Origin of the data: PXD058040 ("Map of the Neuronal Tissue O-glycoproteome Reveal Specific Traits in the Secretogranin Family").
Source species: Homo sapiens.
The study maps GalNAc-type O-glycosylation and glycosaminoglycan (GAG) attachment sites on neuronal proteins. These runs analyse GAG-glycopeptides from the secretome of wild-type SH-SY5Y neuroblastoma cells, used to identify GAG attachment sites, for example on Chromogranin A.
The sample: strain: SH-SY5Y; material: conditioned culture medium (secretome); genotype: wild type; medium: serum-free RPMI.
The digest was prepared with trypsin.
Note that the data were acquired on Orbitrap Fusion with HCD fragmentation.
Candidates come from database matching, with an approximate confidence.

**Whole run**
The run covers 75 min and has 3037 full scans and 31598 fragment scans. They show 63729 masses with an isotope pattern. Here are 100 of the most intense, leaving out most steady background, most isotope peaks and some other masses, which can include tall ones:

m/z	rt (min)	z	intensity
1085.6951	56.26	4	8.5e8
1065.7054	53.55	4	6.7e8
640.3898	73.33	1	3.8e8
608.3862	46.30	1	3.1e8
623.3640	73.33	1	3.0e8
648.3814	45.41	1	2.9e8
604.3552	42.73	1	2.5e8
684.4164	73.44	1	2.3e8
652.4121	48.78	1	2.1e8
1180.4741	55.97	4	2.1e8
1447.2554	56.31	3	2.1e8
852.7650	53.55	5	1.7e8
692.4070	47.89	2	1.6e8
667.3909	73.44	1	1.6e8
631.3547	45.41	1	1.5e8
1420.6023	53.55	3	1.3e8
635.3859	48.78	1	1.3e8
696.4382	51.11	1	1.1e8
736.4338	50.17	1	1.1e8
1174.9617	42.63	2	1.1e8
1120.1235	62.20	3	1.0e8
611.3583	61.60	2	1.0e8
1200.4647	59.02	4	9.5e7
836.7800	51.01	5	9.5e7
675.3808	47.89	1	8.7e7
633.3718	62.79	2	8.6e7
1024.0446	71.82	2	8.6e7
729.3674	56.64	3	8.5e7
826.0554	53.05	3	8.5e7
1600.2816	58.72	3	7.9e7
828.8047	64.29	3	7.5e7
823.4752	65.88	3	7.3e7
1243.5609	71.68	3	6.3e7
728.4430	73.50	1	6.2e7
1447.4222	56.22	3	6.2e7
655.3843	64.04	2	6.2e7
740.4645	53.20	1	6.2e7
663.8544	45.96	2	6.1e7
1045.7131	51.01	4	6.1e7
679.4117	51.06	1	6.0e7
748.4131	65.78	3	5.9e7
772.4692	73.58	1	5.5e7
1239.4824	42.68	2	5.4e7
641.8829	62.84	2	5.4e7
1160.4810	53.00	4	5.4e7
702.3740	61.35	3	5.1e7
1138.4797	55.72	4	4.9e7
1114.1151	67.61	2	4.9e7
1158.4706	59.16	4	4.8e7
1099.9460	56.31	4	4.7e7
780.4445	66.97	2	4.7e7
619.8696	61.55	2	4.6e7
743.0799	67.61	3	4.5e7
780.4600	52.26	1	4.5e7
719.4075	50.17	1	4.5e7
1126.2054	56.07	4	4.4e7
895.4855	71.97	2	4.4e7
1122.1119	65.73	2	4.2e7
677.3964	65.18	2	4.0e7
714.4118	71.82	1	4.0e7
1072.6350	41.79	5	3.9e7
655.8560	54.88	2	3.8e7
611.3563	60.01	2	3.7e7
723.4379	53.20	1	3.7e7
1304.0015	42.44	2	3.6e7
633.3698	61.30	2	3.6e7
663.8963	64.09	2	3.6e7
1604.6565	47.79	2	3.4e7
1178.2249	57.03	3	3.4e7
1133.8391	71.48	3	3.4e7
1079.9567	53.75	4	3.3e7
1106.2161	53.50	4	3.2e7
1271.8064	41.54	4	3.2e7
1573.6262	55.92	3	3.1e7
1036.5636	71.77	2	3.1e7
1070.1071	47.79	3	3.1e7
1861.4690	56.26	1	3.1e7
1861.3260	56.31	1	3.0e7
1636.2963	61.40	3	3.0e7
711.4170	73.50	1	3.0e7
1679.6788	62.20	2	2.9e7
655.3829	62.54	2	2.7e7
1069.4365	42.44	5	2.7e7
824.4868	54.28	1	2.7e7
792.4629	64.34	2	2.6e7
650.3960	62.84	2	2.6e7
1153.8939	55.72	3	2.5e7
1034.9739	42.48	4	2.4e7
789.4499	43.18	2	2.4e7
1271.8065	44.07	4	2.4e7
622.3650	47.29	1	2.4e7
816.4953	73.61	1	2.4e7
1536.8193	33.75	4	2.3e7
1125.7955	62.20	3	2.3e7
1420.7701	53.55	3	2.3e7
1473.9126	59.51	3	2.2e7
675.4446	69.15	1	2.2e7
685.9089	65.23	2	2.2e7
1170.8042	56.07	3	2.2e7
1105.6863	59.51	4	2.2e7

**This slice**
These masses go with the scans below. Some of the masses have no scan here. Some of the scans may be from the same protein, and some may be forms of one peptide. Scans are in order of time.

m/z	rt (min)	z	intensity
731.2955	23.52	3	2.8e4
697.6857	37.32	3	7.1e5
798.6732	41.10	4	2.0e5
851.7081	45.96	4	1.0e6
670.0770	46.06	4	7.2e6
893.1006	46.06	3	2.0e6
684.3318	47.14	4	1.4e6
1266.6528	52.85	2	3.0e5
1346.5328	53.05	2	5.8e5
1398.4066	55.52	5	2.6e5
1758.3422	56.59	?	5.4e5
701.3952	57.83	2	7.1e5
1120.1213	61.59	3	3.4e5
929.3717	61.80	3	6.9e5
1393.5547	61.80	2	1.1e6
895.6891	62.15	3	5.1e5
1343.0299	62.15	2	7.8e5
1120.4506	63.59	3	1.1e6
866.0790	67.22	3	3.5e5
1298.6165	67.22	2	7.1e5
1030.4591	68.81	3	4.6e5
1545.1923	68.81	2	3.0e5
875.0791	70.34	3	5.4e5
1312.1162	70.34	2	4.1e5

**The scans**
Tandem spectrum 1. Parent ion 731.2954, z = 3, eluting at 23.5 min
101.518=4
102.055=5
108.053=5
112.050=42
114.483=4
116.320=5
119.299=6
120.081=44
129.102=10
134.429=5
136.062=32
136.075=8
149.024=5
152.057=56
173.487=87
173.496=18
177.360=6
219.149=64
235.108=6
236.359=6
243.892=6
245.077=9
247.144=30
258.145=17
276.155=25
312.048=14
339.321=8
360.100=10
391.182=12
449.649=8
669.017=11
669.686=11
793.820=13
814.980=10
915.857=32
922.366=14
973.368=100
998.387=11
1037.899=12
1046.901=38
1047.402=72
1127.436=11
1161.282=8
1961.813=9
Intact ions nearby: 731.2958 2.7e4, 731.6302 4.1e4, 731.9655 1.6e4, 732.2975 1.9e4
Interpretation: VFDDESDEKEDEEYADEK, 90%
Fragment ions:
* 102.055 = imm E
* 120.081 = imm F
* 129.102 = y1-H2O
* 136.075 = imm Y
* 219.149 = a2
* 235.108 = internal-YA
* 245.077 = internal-DE
* 247.144 = b2
* 258.145 = y2-H2O
* 276.155 = y2
* 360.100 = internal-DDE
* 391.182 = y3
* 793.820 = y13++
* 915.857 = y15++
* 973.368 = y16++
* 998.387 = y8
* 1037.899 = y17-H2O++
* 1046.901 = y17++
* 1047.402 = y17++ iso1
* 1127.436 = y9

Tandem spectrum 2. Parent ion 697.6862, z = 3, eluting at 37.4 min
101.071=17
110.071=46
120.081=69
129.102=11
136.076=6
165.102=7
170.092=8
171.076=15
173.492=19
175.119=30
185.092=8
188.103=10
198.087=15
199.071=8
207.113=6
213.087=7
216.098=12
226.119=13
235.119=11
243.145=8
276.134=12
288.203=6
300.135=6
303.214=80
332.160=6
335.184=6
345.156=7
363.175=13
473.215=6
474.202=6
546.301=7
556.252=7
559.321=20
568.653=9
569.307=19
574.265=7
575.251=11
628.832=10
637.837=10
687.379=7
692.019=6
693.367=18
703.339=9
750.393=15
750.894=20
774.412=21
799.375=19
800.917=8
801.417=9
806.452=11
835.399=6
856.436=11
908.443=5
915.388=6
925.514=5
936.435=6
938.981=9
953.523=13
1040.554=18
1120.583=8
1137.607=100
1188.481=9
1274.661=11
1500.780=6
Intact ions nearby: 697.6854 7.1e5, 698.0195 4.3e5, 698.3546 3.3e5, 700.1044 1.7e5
Interpretation: QSFQTPQHPSFLFQDKR, 99%
Fragment ions:
* 101.071 = a1
* 110.071 = imm H
* 120.081 = imm F
* 175.119 = y1
* 185.092 = internal-PS
* 188.103 = a2
* 198.087 = b2-H2O
* 199.071 = b2-NH3
* 216.098 = b2
* 226.119 = internal-PQ
* 235.119 = internal-HP
* 276.134 = internal-FQ
* 303.214 = y2
* 332.160 = internal-PSF
* 345.156 = b3-H2O
* 363.175 = internal-PQH
* 473.215 = b4-H2O
* 474.202 = b4-NH3
* 546.301 = y4
* 569.307 = y9++
* 574.265 = b5-H2O
* 575.251 = b5-NH3
* 628.832 = y10-H2O++
* 637.837 = y10++
* 693.367 = y5
* 750.393 = y12++
* 750.894 = y12++ iso1
* 799.375 = b7-H2O
* 800.917 = y13++
* 801.417 = y13++ iso1
* 806.452 = y6
* 856.436 = y14-NH3++
* 936.435 = b8-H2O
* 953.523 = y7
* 1040.554 = y8
* 1120.583 = y9-NH3
* 1137.607 = y9
* 1274.661 = y10

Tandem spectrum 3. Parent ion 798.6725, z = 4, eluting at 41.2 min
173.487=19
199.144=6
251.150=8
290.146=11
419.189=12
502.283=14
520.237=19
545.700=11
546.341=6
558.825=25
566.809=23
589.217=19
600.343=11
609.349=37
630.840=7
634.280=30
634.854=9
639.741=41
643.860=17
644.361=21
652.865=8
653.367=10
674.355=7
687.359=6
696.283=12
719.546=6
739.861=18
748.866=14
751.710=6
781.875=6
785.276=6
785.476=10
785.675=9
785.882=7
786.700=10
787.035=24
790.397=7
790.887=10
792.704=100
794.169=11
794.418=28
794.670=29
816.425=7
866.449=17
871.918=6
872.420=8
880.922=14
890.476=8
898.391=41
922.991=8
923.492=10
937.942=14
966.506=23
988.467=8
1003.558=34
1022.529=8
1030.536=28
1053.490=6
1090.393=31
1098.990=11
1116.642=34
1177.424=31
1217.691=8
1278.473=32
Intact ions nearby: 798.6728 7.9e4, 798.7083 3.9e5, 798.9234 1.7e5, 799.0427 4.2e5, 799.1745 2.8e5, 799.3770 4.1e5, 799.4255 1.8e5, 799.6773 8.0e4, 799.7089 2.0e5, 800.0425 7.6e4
Interpretation: HIPVVTQGSNVQSLTQDDGVAKLSINTQNK, 60%
Fragment ions:
* 251.150 = b2
* 546.341 = b5
* 558.825 = y10++
* 566.809 = b11++
* 630.840 = b12++
* 674.355 = b13++
* 687.359 = y19+++
* 794.169 = precursor-H2O++++
* 794.418 = precursor-NH3++++
* 794.670 = precursor-NH3++++ iso1
* 866.449 = y16++
* 922.991 = y17++
* 923.492 = y17++ iso1
* 966.506 = y18++
* 1030.536 = y19++
* 1116.642 = y10

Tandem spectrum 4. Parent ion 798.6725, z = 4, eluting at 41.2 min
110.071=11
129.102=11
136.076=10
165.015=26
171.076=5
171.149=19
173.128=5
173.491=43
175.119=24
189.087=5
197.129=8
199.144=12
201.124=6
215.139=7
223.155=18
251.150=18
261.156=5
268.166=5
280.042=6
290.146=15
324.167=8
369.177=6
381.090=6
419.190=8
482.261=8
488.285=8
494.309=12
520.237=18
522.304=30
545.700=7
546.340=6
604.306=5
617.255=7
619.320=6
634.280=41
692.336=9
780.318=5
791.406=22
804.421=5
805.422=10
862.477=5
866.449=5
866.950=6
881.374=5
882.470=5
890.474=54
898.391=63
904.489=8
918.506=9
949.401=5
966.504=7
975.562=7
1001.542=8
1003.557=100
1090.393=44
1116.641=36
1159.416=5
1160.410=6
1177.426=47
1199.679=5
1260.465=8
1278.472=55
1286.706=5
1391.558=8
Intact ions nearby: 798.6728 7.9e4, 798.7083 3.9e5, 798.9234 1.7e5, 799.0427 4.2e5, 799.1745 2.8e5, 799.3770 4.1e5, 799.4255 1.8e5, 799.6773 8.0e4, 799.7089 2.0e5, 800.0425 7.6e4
Interpretation: HIPVVTQGSNVQSLTQDDGVAKLSINTQNK, 90%
Fragment ions:
* 110.071 = imm H
* 129.102 = y1-H2O
* 223.155 = a2
* 251.150 = b2
* 261.156 = y2
* 546.340 = b5
* 604.306 = y5
* 804.421 = y7
* 866.449 = y16++
* 866.950 = y16++ iso1
* 966.504 = y18++
* 1116.641 = y10

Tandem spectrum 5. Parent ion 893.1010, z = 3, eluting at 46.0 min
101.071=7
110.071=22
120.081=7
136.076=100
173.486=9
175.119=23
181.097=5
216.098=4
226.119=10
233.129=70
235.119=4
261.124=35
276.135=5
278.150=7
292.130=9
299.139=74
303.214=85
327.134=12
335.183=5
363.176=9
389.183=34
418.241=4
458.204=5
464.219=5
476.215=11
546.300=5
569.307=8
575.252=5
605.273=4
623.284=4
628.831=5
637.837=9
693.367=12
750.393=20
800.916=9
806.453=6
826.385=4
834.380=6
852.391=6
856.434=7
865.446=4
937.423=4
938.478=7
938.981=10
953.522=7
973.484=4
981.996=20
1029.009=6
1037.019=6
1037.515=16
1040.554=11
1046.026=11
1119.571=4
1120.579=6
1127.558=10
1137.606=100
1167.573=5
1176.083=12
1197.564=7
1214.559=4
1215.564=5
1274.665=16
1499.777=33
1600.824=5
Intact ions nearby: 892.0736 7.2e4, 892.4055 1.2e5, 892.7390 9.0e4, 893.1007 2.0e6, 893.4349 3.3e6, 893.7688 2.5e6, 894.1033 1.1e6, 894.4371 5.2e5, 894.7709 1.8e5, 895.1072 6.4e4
Relative to scan 2, this peptide measures about 586.24 Da heavier. The peaks in common include that scan's y7, y8, y9, y9++, y10, y10++, y12++ and y13++.
Interpretation: YYPYQSFQTPQHPSFLFQDKR, 99%
Fragment ions:
* 101.071 = imm Q
* 110.071 = imm H
* 120.081 = imm F
* 136.076 = imm Y
* 175.119 = y1
* 216.098 = internal-QS
* 226.119 = internal-PQ
* 233.129 = internal-YP-CO
* 235.119 = internal-HP
* 261.124 = internal-YP
* 276.135 = internal-FQ
* 292.130 = internal-YQ
* 299.139 = a2
* 303.214 = y2
* 327.134 = b2
* 363.176 = internal-PQH
* 389.183 = internal-PYQ
* 418.241 = y3
* 476.215 = internal-PYQS
* 546.300 = y4
* 569.307 = y9++
* 623.284 = internal-PYQSF
* 628.831 = y10-H2O++
* 637.837 = y10++
* 693.367 = y5
* 750.393 = y12++
* 800.916 = y13++
* 806.453 = y6
* 856.434 = y14-NH3++
* 938.478 = y15++
* 938.981 = y15++ iso1
* 953.522 = y7
* 973.484 = y16-NH3++
* 981.996 = y16++
* 1037.019 = y17-H2O++
* 1037.515 = y17-NH3++
* 1040.554 = y8
* 1046.026 = y17++
* 1120.579 = y9-NH3
* 1127.558 = y18++
* 1137.606 = y9
* 1167.573 = y19-NH3++
* 1176.083 = y19++
* 1274.665 = y10
* 1499.777 = y12
* 1600.824 = y13

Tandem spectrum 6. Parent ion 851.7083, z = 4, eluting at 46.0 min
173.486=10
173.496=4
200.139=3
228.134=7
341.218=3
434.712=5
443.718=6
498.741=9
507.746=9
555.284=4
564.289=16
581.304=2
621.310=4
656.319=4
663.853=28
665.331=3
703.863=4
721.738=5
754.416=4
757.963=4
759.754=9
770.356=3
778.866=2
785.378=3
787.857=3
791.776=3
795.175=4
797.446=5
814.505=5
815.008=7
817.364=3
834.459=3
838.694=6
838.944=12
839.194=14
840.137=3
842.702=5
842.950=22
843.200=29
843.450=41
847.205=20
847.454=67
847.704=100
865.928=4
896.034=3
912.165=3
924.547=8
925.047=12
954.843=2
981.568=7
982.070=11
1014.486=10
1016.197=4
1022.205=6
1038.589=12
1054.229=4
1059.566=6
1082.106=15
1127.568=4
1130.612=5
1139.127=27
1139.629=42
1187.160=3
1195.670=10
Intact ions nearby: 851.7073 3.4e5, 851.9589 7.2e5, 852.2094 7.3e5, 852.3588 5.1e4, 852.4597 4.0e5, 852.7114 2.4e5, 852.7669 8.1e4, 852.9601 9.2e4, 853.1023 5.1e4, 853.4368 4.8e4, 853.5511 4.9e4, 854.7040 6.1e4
Interpretation: QVLSNENTQLNSNNGYLSTVTIKIPASKELK, 90%
Fragment ions:
* 200.139 = a2
* 228.134 = b2
* 341.218 = b3
* 721.738 = y20+++
* 757.963 = y14++
* 759.754 = y21+++
* 785.378 = b7
* 797.446 = y22+++
* 814.505 = y15++
* 815.008 = y15++ iso1
* 840.137 = y23+++
* 847.205 = precursor-H2O++++
* 847.454 = precursor-NH3++++
* 847.704 = precursor-NH3++++ iso1
* 896.034 = y16++
* 924.547 = y17++
* 925.047 = y17++ iso1
* 954.843 = y26+++
* 981.568 = y18++
* 982.070 = y18++ iso1
* 1014.486 = b9
* 1038.589 = y19++
* 1059.566 = y29+++
* 1082.106 = y20++
* 1127.568 = b10
* 1130.612 = y21-NH3++
* 1139.127 = y21++
* 1139.629 = y21++ iso1
* 1187.160 = y22-NH3++
* 1195.670 = y22++

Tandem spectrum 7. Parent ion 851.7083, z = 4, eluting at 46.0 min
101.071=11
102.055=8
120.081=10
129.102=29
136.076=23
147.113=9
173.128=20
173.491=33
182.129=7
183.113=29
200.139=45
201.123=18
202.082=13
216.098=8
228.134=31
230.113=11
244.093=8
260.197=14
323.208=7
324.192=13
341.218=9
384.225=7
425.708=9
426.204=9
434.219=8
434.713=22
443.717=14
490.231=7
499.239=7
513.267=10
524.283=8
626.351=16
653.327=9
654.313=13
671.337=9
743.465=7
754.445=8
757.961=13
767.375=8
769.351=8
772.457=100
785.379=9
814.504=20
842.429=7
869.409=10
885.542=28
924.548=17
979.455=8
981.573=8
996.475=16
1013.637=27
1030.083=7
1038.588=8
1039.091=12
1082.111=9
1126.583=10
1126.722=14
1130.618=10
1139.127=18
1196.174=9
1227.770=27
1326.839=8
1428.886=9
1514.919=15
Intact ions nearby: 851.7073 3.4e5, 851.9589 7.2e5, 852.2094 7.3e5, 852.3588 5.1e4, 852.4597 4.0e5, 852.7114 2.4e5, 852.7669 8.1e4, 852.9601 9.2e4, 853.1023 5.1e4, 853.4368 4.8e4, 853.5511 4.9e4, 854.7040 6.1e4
Same precursor as scan 6 and at about the same time. The peaks in common include that scan's b7, y14++, y15++, y17++, y18++, y19++, y20++ and y21++.
Interpretation: QVLSNENTQLNSNNGYLSTVTIKIPASKELK, 99%
Fragment ions:
* 101.071 = a1
* 102.055 = imm E
* 129.102 = y1-H2O
* 136.076 = imm Y
* 147.113 = y1
* 173.128 = internal-LS-CO
* 183.113 = internal-LS-H2O
* 200.139 = a2
* 201.123 = internal-LS
* 202.082 = internal-SN
* 216.098 = internal-NT
* 228.134 = b2
* 230.113 = internal-TQ
* 244.093 = internal-NE
* 260.197 = y2
* 323.208 = b3-H2O
* 324.192 = b3-NH3
* 341.218 = b3
* 384.225 = internal-PASK
* 513.267 = internal-PASKE
* 524.283 = b5-H2O
* 626.351 = internal-PASKEL
* 653.327 = b6-H2O
* 654.313 = b6-NH3
* 671.337 = b6
* 754.445 = y7-H2O
* 757.961 = y14++
* 767.375 = b7-H2O
* 772.457 = y7
* 785.379 = b7
* 814.504 = y15++
* 885.542 = y8
* 924.548 = y17++
* 981.573 = y18++
* 996.475 = b9-H2O
* 1013.637 = y9
* 1030.083 = y19-NH3++
* 1038.588 = y19++
* 1039.091 = y19++ iso1
* 1082.111 = y20++
* 1126.722 = y10
* 1130.618 = y21-NH3++
* 1139.127 = y21++
* 1227.770 = y11
* 1326.839 = y12
* 1514.919 = y14

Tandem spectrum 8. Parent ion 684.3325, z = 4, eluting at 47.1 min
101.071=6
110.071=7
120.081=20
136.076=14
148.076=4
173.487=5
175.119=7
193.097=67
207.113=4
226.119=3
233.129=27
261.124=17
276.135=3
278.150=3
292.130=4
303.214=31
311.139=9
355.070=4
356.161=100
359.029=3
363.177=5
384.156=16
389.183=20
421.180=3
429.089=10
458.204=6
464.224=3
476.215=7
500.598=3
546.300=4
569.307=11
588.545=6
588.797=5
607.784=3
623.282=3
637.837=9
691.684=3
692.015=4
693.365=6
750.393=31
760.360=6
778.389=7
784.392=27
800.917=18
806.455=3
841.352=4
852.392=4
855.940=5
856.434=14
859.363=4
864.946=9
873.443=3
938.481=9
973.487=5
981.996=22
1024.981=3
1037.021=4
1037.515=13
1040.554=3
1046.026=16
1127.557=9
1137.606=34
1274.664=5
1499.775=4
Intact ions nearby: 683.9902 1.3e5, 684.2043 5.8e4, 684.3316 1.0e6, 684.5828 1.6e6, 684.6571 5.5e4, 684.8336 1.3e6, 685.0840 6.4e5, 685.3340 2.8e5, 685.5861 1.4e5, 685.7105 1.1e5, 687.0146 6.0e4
Compared with scan 5, this peptide measures about 57.02 Da heavier. Shared peaks include scan 5's y10++, y12, y12++, y13++, y15++, y16++, y17++ and y18++. Shifted by that mass: that scan's b2 to 384.156.
Interpretation: [+57.0215]-YYPYQSFQTPQHPSFLFQDKR, 65%
Fragment ions:
* 101.071 = imm Q
* 110.071 = imm H
* 120.081 = imm F
* 136.076 = imm Y
* 175.119 = y1
* 193.097 = a1
* 226.119 = internal-PQ
* 233.129 = internal-YP-CO
* 261.124 = internal-YP
* 276.135 = internal-FQ
* 292.130 = internal-YQ
* 303.214 = y2
* 356.161 = a2
* 363.177 = internal-PQH
* 384.156 = b2
* 389.183 = internal-PYQ
* 464.224 = internal-TPQH
* 476.215 = internal-PYQS
* 500.598 = y12+++
* 546.300 = y4
* 569.307 = y9++
* 588.545 = y19++++
* 588.797 = y19++++ iso1
* 623.282 = internal-PYQSF
* 637.837 = y10++
* 693.365 = y5
* 750.393 = y12++
* 784.392 = y19+++
* 800.917 = y13++
* 806.455 = y6
* 841.352 = b6-H2O
* 855.940 = y14-H2O++
* 856.434 = y14-NH3++
* 859.363 = b6
* 864.946 = y14++
* 938.481 = y15++
* 973.487 = y16-NH3++
* 981.996 = y16++
* 1037.021 = y17-H2O++
* 1037.515 = y17-NH3++
* 1040.554 = y8
* 1046.026 = y17++
* 1127.557 = y18++
* 1137.606 = y9
* 1274.664 = y10
* 1499.775 = y12

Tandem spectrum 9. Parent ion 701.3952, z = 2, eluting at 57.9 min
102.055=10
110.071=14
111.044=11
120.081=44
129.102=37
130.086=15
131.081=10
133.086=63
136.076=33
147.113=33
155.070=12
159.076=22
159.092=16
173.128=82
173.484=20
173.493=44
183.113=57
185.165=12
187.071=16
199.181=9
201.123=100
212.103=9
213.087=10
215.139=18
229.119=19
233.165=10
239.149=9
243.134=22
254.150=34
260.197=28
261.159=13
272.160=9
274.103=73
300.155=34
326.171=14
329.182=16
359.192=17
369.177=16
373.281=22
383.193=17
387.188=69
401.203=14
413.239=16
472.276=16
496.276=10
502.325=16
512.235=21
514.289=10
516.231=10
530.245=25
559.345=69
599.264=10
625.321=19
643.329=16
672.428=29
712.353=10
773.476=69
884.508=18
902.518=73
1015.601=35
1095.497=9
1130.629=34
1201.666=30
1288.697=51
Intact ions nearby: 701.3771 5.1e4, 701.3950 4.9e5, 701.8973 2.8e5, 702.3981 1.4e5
Interpretation: ISADIETIGEILK, 99%
Fragment ions:
* 102.055 = imm E
* 129.102 = y1-H2O
* 130.086 = y1-NH3
* 131.081 = internal-SA-CO
* 147.113 = y1
* 159.076 = internal-SA
* 173.128 = a2
* 183.113 = b2-H2O
* 187.071 = internal-AD
* 201.123 = b2
* 215.139 = internal-TI
* 229.119 = internal-DI
* 243.134 = internal-IE
* 254.150 = b3-H2O
* 260.197 = y2
* 272.160 = b3
* 274.103 = internal-SAD
* 300.155 = internal-ADI
* 359.192 = a4
* 369.177 = b4-H2O
* 373.281 = y3
* 387.188 = b4
* 401.203 = internal-ETIG
* 413.239 = internal-IGEI
* 502.325 = y4
* 559.345 = y5
* 672.428 = y6
* 712.353 = b7-H2O
* 773.476 = y7
* 884.508 = y8-H2O
* 902.518 = y8
* 1015.601 = y9
* 1130.629 = y10
* 1201.666 = y11
* 1288.697 = y12

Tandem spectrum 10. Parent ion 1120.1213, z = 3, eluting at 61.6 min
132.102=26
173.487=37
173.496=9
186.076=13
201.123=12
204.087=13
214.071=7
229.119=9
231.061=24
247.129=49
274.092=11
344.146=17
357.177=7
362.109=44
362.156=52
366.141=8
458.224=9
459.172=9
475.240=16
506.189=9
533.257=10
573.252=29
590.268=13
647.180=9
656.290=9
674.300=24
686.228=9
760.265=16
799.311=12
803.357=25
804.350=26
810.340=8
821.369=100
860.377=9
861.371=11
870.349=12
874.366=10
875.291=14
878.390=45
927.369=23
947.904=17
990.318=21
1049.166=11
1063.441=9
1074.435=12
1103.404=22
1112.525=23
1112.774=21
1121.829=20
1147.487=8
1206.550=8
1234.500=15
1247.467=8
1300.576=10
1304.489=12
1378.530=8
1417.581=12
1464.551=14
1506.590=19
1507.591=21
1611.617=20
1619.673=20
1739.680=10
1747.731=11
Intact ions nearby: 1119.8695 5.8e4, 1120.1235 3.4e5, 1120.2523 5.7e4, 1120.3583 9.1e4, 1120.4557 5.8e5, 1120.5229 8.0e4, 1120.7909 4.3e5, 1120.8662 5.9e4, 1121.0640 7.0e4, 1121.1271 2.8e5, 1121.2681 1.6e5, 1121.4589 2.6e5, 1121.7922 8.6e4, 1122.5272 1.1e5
Interpretation: INETDTFGPGDDDEIQFDDIGDDDEDIDDI, 99%
Fragment ions:
* 132.102 = y1
* 229.119 = y2-H2O
* 231.061 = internal-DD
* 247.129 = y2
* 344.146 = y3-H2O
* 357.177 = b3
* 362.156 = y3
* 458.224 = b4
* 459.172 = internal-DIDD
* 475.240 = y4
* 506.189 = internal-QFDD
* 573.252 = b5
* 590.268 = y5
* 656.290 = b6-H2O
* 674.300 = b6
* 803.357 = b7-H2O
* 804.350 = b7-NH3
* 821.369 = b7
* 860.377 = b8-H2O
* 861.371 = b8-NH3
* 878.390 = b8
* 1103.404 = y10-H2O
* 1147.487 = b11
* 1234.500 = y11
* 1464.551 = y13
* 1506.590 = b14
* 1507.591 = b14 iso1
* 1611.617 = y14
* 1619.673 = b15
* 1739.680 = y15
* 1747.731 = b16

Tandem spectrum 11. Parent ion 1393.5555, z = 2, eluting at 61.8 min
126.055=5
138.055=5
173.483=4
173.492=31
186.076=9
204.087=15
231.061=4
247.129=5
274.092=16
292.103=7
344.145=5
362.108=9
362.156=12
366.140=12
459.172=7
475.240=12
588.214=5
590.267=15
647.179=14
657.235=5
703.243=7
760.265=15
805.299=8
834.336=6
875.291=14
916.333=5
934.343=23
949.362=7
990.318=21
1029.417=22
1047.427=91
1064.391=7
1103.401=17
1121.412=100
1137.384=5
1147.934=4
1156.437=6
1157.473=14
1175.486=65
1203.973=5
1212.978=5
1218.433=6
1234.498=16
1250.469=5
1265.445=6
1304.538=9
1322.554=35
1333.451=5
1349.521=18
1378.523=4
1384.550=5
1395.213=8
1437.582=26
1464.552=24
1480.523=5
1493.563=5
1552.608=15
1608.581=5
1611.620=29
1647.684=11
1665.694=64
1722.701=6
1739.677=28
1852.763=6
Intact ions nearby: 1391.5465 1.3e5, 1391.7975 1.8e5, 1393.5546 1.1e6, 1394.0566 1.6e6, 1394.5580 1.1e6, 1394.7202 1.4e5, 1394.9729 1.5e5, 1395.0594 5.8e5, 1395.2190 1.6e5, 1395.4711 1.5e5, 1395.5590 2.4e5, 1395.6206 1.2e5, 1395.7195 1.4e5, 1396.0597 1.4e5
Against scan 10, this peptide measures about 572.25 Da lighter. The peaks in common include scan 10's y2, y3, y4, y5, y11, y13, y14 and y15. Moved by the same mass: scan 10's b14 to 934.343 (b9 here), b15 to 1047.427 (b10 here), b16 to 1175.486 (b11 here).
Interpretation: TFGPGDDDEIQFDDIGDDDEDIDDI, 99%
Fragment ions:
* 231.061 = internal-DD
* 247.129 = y2
* 344.145 = y3-H2O
* 362.156 = y3
* 459.172 = internal-DIDD
* 475.240 = y4
* 590.267 = y5
* 805.299 = b8
* 834.336 = y7
* 916.333 = b9-H2O
* 934.343 = b9
* 949.362 = y8
* 1029.417 = b10-H2O
* 1047.427 = b10
* 1064.391 = y9
* 1103.401 = y10-H2O
* 1121.412 = y10
* 1157.473 = b11-H2O
* 1175.486 = b11
* 1234.498 = y11
* 1304.538 = b12-H2O
* 1322.554 = b12
* 1349.521 = y12
* 1384.550 = precursor-H2O++
* 1437.582 = b13
* 1464.552 = y13
* 1552.608 = b14
* 1611.620 = y14
* 1647.684 = b15-H2O
* 1665.694 = b15
* 1722.701 = b16
* 1739.677 = y15
* 1852.763 = y16

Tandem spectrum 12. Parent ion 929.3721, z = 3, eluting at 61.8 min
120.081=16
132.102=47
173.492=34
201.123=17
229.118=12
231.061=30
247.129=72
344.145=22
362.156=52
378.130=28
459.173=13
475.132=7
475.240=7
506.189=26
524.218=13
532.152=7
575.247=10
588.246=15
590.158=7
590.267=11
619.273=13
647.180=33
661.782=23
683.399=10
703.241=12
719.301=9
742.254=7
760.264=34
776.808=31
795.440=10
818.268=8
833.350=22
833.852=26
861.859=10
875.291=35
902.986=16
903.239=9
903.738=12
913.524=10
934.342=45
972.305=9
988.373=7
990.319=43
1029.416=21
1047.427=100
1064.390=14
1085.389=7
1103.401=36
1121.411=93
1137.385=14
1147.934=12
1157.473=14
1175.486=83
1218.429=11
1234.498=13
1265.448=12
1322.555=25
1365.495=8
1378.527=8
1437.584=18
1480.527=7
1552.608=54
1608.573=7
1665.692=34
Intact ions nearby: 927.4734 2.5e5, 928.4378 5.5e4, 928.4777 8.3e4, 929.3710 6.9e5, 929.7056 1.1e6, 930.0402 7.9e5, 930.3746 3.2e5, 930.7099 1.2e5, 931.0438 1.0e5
Same neutral mass as scan 11, in a different charge state and at about the same time. Shared peaks include scan 11's b15, y2, y3, y4, y5, y9, y10 and y11.
Interpretation: TFGPGDDDEIQFDDIGDDDEDIDDI, 99%
Fragment ions:
* 120.081 = imm F
* 132.102 = y1
* 229.118 = y2-H2O
* 231.061 = internal-DD
* 247.129 = y2
* 344.145 = y3-H2O
* 362.156 = y3
* 378.130 = internal-FDD
* 459.173 = internal-DIDD
* 475.132 = internal-DDDE
* 475.240 = y4
* 506.189 = internal-QFDD
* 575.247 = b6
* 590.267 = y5
* 934.342 = b9
* 1029.416 = b10-H2O
* 1047.427 = b10
* 1064.390 = y9
* 1103.401 = y10-H2O
* 1121.411 = y10
* 1157.473 = b11-H2O
* 1175.486 = b11
* 1234.498 = y11
* 1322.555 = b12
* 1437.584 = b13
* 1552.608 = b14
* 1665.692 = b15

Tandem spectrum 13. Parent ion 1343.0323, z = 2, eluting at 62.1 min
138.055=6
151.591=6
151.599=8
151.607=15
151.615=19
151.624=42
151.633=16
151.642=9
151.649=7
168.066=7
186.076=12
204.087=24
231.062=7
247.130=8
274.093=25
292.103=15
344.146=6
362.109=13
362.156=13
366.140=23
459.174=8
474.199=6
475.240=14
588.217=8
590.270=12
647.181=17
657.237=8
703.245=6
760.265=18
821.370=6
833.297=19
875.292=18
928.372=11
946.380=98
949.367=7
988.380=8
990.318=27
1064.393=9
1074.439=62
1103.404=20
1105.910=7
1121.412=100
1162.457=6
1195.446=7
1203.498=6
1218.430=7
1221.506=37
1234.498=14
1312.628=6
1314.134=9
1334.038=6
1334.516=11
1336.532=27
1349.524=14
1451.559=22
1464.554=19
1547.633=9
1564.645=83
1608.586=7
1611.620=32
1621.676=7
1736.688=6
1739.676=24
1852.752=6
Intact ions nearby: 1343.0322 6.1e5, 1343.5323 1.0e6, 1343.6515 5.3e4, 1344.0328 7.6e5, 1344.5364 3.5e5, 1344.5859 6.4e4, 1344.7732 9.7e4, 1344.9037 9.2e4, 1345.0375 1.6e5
Relative to scan 12, the neutral mass is about 101.04 Da lighter. Shared peaks include that scan's y2, y3, y4, y5, y9, y10 and y11. Shifted by that mass: scan 12's b6 to 474.199 (b5 here), b9 to 833.297 (b8 here), b10 to 946.380 (b9 here), b11 to 1074.439 (b10 here), b12 to 1221.506 (b11 here).
Interpretation: FGPGDDDEIQFDDIGDDDEDIDDI, 99%
Fragment ions:
* 231.062 = internal-DD
* 247.130 = y2
* 344.146 = y3-H2O
* 362.156 = y3
* 459.174 = internal-DIDD
* 474.199 = b5
* 475.240 = y4
* 590.270 = y5
* 833.297 = b8
* 928.372 = b9-H2O
* 946.380 = b9
* 949.367 = y8
* 1064.393 = y9
* 1074.439 = b10
* 1103.404 = y10-H2O
* 1121.412 = y10
* 1203.498 = b11-H2O
* 1221.506 = b11
* 1234.498 = y11
* 1334.516 = precursor-NH3++
* 1336.532 = b12
* 1349.524 = y12
* 1451.559 = b13
* 1464.554 = y13
* 1547.633 = b14-NH3
* 1564.645 = b14
* 1611.620 = y14
* 1621.676 = b15
* 1736.688 = b16
* 1739.676 = y15
* 1852.752 = y16

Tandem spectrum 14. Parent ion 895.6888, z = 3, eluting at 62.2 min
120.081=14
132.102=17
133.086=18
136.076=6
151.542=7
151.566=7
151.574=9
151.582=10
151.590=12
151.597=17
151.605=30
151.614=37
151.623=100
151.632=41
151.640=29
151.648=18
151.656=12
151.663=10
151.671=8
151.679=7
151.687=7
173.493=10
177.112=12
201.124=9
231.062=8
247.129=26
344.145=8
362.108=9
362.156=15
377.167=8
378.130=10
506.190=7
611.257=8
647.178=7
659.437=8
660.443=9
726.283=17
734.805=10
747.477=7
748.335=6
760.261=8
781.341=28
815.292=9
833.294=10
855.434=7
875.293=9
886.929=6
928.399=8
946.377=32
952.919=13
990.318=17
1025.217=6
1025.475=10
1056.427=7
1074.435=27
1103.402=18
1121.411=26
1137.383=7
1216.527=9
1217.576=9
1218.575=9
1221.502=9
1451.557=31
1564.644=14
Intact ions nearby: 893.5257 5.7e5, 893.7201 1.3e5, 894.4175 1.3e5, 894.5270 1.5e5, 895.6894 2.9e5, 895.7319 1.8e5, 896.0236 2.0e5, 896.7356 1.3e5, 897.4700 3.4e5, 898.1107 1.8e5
Same neutral mass as scan 13, at another charge and at about the same time. Shared peaks include that scan's b9, b10, b11, b13, b14, y2, y3 and y10.
Interpretation: FGPGDDDEIQFDDIGDDDEDIDDI, 90%
Fragment ions:
* 120.081 = imm F
* 132.102 = y1
* 247.129 = y2
* 344.145 = y3-H2O
* 362.156 = y3
* 378.130 = internal-FDD
* 506.190 = internal-QFDD
* 833.294 = b8
* 946.377 = b9
* 1056.427 = b10-H2O
* 1074.435 = b10
* 1103.402 = y10-H2O
* 1121.411 = y10
* 1221.502 = b11
* 1451.557 = b13
* 1564.644 = b14

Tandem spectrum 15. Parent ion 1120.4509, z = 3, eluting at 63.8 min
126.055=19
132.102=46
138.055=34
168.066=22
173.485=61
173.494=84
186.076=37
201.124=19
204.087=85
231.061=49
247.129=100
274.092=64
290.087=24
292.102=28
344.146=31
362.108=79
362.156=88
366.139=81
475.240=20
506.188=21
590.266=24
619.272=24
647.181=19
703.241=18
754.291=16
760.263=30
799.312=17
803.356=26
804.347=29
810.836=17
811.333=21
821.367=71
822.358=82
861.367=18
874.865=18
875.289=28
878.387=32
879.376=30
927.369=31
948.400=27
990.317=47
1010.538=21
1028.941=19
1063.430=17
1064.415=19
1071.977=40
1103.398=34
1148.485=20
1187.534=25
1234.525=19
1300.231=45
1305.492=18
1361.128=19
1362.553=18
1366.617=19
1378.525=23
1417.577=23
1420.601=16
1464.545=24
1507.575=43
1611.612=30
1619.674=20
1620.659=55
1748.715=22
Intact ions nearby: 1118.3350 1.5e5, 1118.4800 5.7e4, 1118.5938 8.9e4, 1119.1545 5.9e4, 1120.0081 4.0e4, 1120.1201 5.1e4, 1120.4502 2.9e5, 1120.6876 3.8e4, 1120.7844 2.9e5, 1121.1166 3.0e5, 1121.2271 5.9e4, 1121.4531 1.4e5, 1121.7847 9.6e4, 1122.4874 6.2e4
Compared with scan 10, this peptide measures about 0.99 Da heavier. Shared peaks include that scan's y1, y2, y3, y4, y5, y13 and y14. Moved by the same mass: scan 10's b7 to 822.358, b8 to 879.376, b11 to 1148.485, b14 to 1507.575, b15 to 1620.659.
Interpretation: IN[+0.9840]ETDTFGPGDDDEIQFDDIGDDDEDIDDI, 50%
Fragment ions:
* 132.102 = y1
* 201.124 = a2
* 247.129 = y2
* 344.146 = y3-H2O
* 362.156 = y3
* 475.240 = y4
* 506.188 = internal-QFDD
* 590.266 = y5
* 804.347 = b7-H2O
* 822.358 = b7
* 861.367 = b8-H2O
* 879.376 = b8
* 1103.398 = y10-H2O
* 1148.485 = b11
* 1378.525 = b13
* 1464.545 = y13
* 1507.575 = b14
* 1611.612 = y14
* 1620.659 = b15
* 1748.715 = b16

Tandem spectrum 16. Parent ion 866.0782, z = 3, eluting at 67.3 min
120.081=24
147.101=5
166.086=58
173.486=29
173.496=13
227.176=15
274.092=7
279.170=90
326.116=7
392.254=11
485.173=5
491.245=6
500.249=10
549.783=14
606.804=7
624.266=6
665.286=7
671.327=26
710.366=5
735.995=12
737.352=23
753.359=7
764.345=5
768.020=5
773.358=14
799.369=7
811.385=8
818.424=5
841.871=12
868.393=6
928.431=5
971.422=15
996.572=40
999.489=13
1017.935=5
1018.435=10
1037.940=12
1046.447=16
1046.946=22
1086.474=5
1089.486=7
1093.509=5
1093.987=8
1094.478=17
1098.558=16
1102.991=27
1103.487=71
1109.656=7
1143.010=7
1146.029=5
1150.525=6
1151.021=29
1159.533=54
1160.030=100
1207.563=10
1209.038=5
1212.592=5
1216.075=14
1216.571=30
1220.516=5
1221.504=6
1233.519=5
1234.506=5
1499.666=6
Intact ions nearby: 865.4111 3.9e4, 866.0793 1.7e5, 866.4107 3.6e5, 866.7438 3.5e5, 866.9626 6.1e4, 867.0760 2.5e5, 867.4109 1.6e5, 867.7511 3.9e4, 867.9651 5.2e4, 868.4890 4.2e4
Interpretation: FAHTNVESLVNEYDDNGEGIILF, 90%
Fragment ions:
* 120.081 = imm F
* 166.086 = y1
* 227.176 = internal-II
* 279.170 = y2
* 392.254 = y3
* 491.245 = b9-H2O++
* 500.249 = b9++
* 549.783 = b10++
* 606.804 = b11++
* 671.327 = b12++
* 799.369 = b7
* 868.393 = b8-H2O
* 999.489 = b9
* 1017.935 = b18++
* 1018.435 = b18++ iso1
* 1037.940 = b19-NH3++
* 1046.447 = b19++
* 1046.946 = b19++ iso1
* 1093.987 = b20-H2O++
* 1094.478 = b20-NH3++
* 1098.558 = b10
* 1102.991 = b20++
* 1150.525 = b21-H2O++
* 1151.021 = b21-NH3++
* 1159.533 = b21++
* 1160.030 = b21++ iso1
* 1207.563 = b22-NH3++
* 1212.592 = b11
* 1216.075 = b22++
* 1216.571 = y22-NH3++

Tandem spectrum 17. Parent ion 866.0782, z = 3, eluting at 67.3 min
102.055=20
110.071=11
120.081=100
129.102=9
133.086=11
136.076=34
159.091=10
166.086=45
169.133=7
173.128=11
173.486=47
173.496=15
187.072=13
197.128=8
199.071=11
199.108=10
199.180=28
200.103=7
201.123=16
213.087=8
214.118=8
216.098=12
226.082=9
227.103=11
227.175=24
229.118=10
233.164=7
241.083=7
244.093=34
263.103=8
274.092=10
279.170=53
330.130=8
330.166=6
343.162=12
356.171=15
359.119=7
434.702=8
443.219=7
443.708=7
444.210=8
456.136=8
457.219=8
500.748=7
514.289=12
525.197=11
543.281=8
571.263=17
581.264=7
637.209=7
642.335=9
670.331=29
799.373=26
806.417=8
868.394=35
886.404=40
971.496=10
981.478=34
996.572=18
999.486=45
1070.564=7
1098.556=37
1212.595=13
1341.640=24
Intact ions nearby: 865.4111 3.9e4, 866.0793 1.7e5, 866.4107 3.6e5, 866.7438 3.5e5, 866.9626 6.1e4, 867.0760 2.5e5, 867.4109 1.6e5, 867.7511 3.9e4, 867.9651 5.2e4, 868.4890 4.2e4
The same precursor as scan 16 and at about the same time. The peaks in common include that scan's b7, b9, b10, b11, y1 and y2.
Interpretation: FAHTNVESLVNEYDDNGEGIILF, 99%
Fragment ions:
* 102.055 = imm E
* 110.071 = imm H
* 120.081 = imm F
* 136.076 = imm Y
* 166.086 = y1
* 173.128 = internal-SL-CO
* 187.072 = internal-GE
* 199.180 = internal-II-CO
* 201.123 = internal-SL
* 214.118 = internal-NV
* 216.098 = internal-TN
* 226.082 = internal-NE-H2O
* 227.175 = internal-II
* 229.118 = internal-VE
* 244.093 = internal-NE
* 279.170 = y2
* 330.166 = internal-ESL
* 343.162 = internal-NVE
* 356.171 = b3
* 434.702 = b8-H2O++
* 443.708 = b8++
* 444.210 = internal-TNVE
* 457.219 = b4
* 571.263 = b5
* 642.335 = a6
* 670.331 = b6
* 799.373 = b7
* 868.394 = b8-H2O
* 886.404 = b8
* 971.496 = a9
* 981.478 = b9-H2O
* 999.486 = b9
* 1070.564 = a10
* 1098.556 = b10
* 1212.595 = b11
* 1341.640 = b12

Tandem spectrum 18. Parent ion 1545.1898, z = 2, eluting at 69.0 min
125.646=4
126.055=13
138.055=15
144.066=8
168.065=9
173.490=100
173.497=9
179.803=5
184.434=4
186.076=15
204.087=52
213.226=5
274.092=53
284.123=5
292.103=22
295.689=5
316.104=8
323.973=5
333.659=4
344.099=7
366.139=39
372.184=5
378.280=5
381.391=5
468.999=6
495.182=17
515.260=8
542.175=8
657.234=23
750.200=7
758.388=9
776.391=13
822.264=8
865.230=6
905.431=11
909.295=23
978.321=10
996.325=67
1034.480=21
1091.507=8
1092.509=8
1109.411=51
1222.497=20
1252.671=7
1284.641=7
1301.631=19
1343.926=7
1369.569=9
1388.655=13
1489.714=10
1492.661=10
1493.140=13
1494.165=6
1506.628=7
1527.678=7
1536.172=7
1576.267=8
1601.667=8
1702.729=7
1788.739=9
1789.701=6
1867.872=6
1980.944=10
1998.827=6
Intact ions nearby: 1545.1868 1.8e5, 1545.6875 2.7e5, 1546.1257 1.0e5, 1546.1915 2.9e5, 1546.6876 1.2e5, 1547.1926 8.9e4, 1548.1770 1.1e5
Interpretation: GTLGGFGSVEEGPLSTGSSFILSSDDDDDDI, 90%
Fragment ions:
* 284.123 = internal-EGP
* 515.260 = b6-H2O
* 758.388 = b9-H2O
* 776.391 = b9
* 822.264 = y7
* 905.431 = b10
* 909.295 = y8
* 978.321 = y9-H2O
* 996.325 = y9
* 1034.480 = b11
* 1091.507 = b12
* 1092.509 = b12 iso1
* 1109.411 = y10
* 1222.497 = y11
* 1301.631 = b14
* 1369.569 = y12
* 1388.655 = b15
* 1489.714 = b16
* 1536.172 = precursor-H2O++
* 1788.739 = y17
* 1867.872 = b20
* 1980.944 = b21

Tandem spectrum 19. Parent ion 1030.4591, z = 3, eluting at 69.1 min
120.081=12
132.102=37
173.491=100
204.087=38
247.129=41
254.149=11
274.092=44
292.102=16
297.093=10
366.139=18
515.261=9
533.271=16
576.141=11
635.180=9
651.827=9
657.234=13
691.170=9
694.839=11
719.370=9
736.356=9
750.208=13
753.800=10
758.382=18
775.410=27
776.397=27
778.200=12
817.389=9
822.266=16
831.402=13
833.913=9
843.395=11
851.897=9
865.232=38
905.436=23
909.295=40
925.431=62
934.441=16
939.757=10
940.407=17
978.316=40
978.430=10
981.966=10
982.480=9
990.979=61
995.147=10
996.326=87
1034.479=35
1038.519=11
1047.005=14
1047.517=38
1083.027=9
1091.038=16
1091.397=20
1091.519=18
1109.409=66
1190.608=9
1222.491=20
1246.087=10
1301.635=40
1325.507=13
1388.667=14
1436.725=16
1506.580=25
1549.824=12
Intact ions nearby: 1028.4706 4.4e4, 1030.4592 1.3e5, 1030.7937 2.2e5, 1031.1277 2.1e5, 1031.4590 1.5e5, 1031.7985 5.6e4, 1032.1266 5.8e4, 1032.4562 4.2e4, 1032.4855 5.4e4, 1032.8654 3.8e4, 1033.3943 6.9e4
The same neutral mass as scan 18, at another charge and at about the same time. The peaks in common include scan 18's b11, b14, b15, y7, y8, y9, y10 and y11.
Interpretation: GTLGGFGSVEEGPLSTGSSFILSSDDDDDDI, 90%
Fragment ions:
* 120.081 = imm F
* 132.102 = y1
* 247.129 = y2
* 254.149 = b3-H2O
* 515.261 = b6-H2O
* 533.271 = b6
* 758.382 = b9-H2O
* 776.397 = b9
* 822.266 = y7
* 905.436 = b10
* 909.295 = y8
* 978.316 = y9-H2O
* 996.326 = y9
* 1034.479 = b11
* 1091.397 = y10-H2O
* 1109.409 = y10
* 1222.491 = y11
* 1301.635 = b14
* 1388.667 = b15

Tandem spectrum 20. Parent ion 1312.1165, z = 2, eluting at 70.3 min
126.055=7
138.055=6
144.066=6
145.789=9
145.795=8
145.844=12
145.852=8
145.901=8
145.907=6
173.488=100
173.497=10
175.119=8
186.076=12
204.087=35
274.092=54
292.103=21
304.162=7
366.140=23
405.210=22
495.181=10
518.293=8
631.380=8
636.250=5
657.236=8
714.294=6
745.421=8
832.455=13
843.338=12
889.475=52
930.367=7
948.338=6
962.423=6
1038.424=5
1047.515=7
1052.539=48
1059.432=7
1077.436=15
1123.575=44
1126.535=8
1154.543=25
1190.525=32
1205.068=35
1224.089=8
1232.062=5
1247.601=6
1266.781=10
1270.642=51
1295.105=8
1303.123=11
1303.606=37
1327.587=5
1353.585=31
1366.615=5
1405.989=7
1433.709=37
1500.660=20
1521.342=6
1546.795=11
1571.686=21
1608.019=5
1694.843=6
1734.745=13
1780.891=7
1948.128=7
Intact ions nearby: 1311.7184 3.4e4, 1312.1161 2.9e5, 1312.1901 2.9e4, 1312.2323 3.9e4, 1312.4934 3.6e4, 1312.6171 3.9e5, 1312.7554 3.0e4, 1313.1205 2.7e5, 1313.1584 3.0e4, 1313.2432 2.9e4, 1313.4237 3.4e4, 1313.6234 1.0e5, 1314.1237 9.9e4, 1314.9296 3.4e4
Interpretation: DVTGPDEESFLYFAYGSNLLTER, 99%
Fragment ions:
* 175.119 = y1
* 304.162 = y2
* 405.210 = y3
* 518.293 = y4
* 631.380 = y5
* 714.294 = b7
* 745.421 = y6
* 832.455 = y7
* 843.338 = b8
* 889.475 = y8
* 930.367 = b9
* 1052.539 = y9
* 1059.432 = b10-H2O
* 1077.436 = b10
* 1123.575 = y10
* 1154.543 = y20++
* 1190.525 = b11
* 1205.068 = y21++
* 1270.642 = y11
* 1303.606 = precursor-NH3++
* 1353.585 = b12
* 1433.709 = y12
* 1500.660 = b13
* 1546.795 = y13
* 1571.686 = b14
* 1734.745 = b15
* 1780.891 = y15

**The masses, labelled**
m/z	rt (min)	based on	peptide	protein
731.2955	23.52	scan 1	VFDDESDEKEDEEYADEK	HTATSF1
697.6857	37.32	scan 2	QSFQTPQHPSFLFQDKR	LGALS3BP
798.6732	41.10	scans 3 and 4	HIPVVTQGSNVQSLTQDDGVAKLSINTQNK	C3 of Bos taurus, a contaminant
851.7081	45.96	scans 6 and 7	QVLSNENTQLNSNNGYLSTVTIKIPASKELK	C3 of Bos taurus, a contaminant
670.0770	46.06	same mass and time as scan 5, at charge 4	YYPYQSFQTPQHPSFLFQDKR	LGALS3BP
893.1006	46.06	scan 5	YYPYQSFQTPQHPSFLFQDKR	LGALS3BP
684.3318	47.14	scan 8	[+57.0215]-YYPYQSFQTPQHPSFLFQDKR (uncertain)	LGALS3BP, if the peptide is right
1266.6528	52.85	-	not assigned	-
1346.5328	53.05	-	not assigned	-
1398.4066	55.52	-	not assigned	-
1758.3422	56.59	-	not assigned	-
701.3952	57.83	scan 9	ISADIETIGEILK	HNRNPK
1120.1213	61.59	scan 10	INETDTFGPGDDDEIQFDDIGDDDEDIDDI	EIF1AY (or a close relative)
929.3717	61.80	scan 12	TFGPGDDDEIQFDDIGDDDEDIDDI	EIF1AY (or a close relative)
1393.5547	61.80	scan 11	TFGPGDDDEIQFDDIGDDDEDIDDI	EIF1AY (or a close relative)
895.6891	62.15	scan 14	FGPGDDDEIQFDDIGDDDEDIDDI	EIF1AY (or a close relative)
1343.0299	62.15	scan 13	FGPGDDDEIQFDDIGDDDEDIDDI	EIF1AY (or a close relative)
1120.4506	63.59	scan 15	IN[+0.9840]ETDTFGPGDDDEIQFDDIGDDDEDIDDI (uncertain)	EIF1AY (or a close relative), if the peptide is right
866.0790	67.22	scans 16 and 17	FAHTNVESLVNEYDDNGEGIILF	PDIA3
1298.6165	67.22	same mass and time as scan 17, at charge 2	FAHTNVESLVNEYDDNGEGIILF	PDIA3
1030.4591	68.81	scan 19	GTLGGFGSVEEGPLSTGSSFILSSDDDDDDI	HTATSF1
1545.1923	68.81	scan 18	GTLGGFGSVEEGPLSTGSSFILSSDDDDDDI	HTATSF1
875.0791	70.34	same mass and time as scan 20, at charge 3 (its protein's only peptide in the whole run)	DVTGPDEESFLYFAYGSNLLTER	GGCT (rests on one peptide)
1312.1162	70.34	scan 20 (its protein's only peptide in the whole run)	DVTGPDEESFLYFAYGSNLLTER	GGCT (rests on one peptide)

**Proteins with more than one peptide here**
- Scans 1, 18 and 19: 2 peptides of 17S U2 SnRNP complex component HTATSF1 (HTATSF1, O43719). These scans cover residues 637-654 and 725-755 of its 755 residues.
- Scans 2 and 5: 2 peptides of Galectin-3-binding protein (LGALS3BP, Q08380). These scans cover residues 455-475 of its 585 residues. Scan 8 may belong here too.
- Scans 4, 6 and 7: 2 peptides of Complement C3 (C3, Q2UVX4, Bos taurus), a common contaminant. These scans cover residues 67-97 and 385-414 of its 1661 residues. Scan 3 may belong here too.
- Scans 10, 11, 12, 13 and 14: 3 peptides of Eukaryotic translation initiation factor 1A, Y-chromosomal (EIF1AY, O14602). These scans cover residues 115-144 of its 144 residues. Each could also come from a close relative. Scan 15 may belong here too.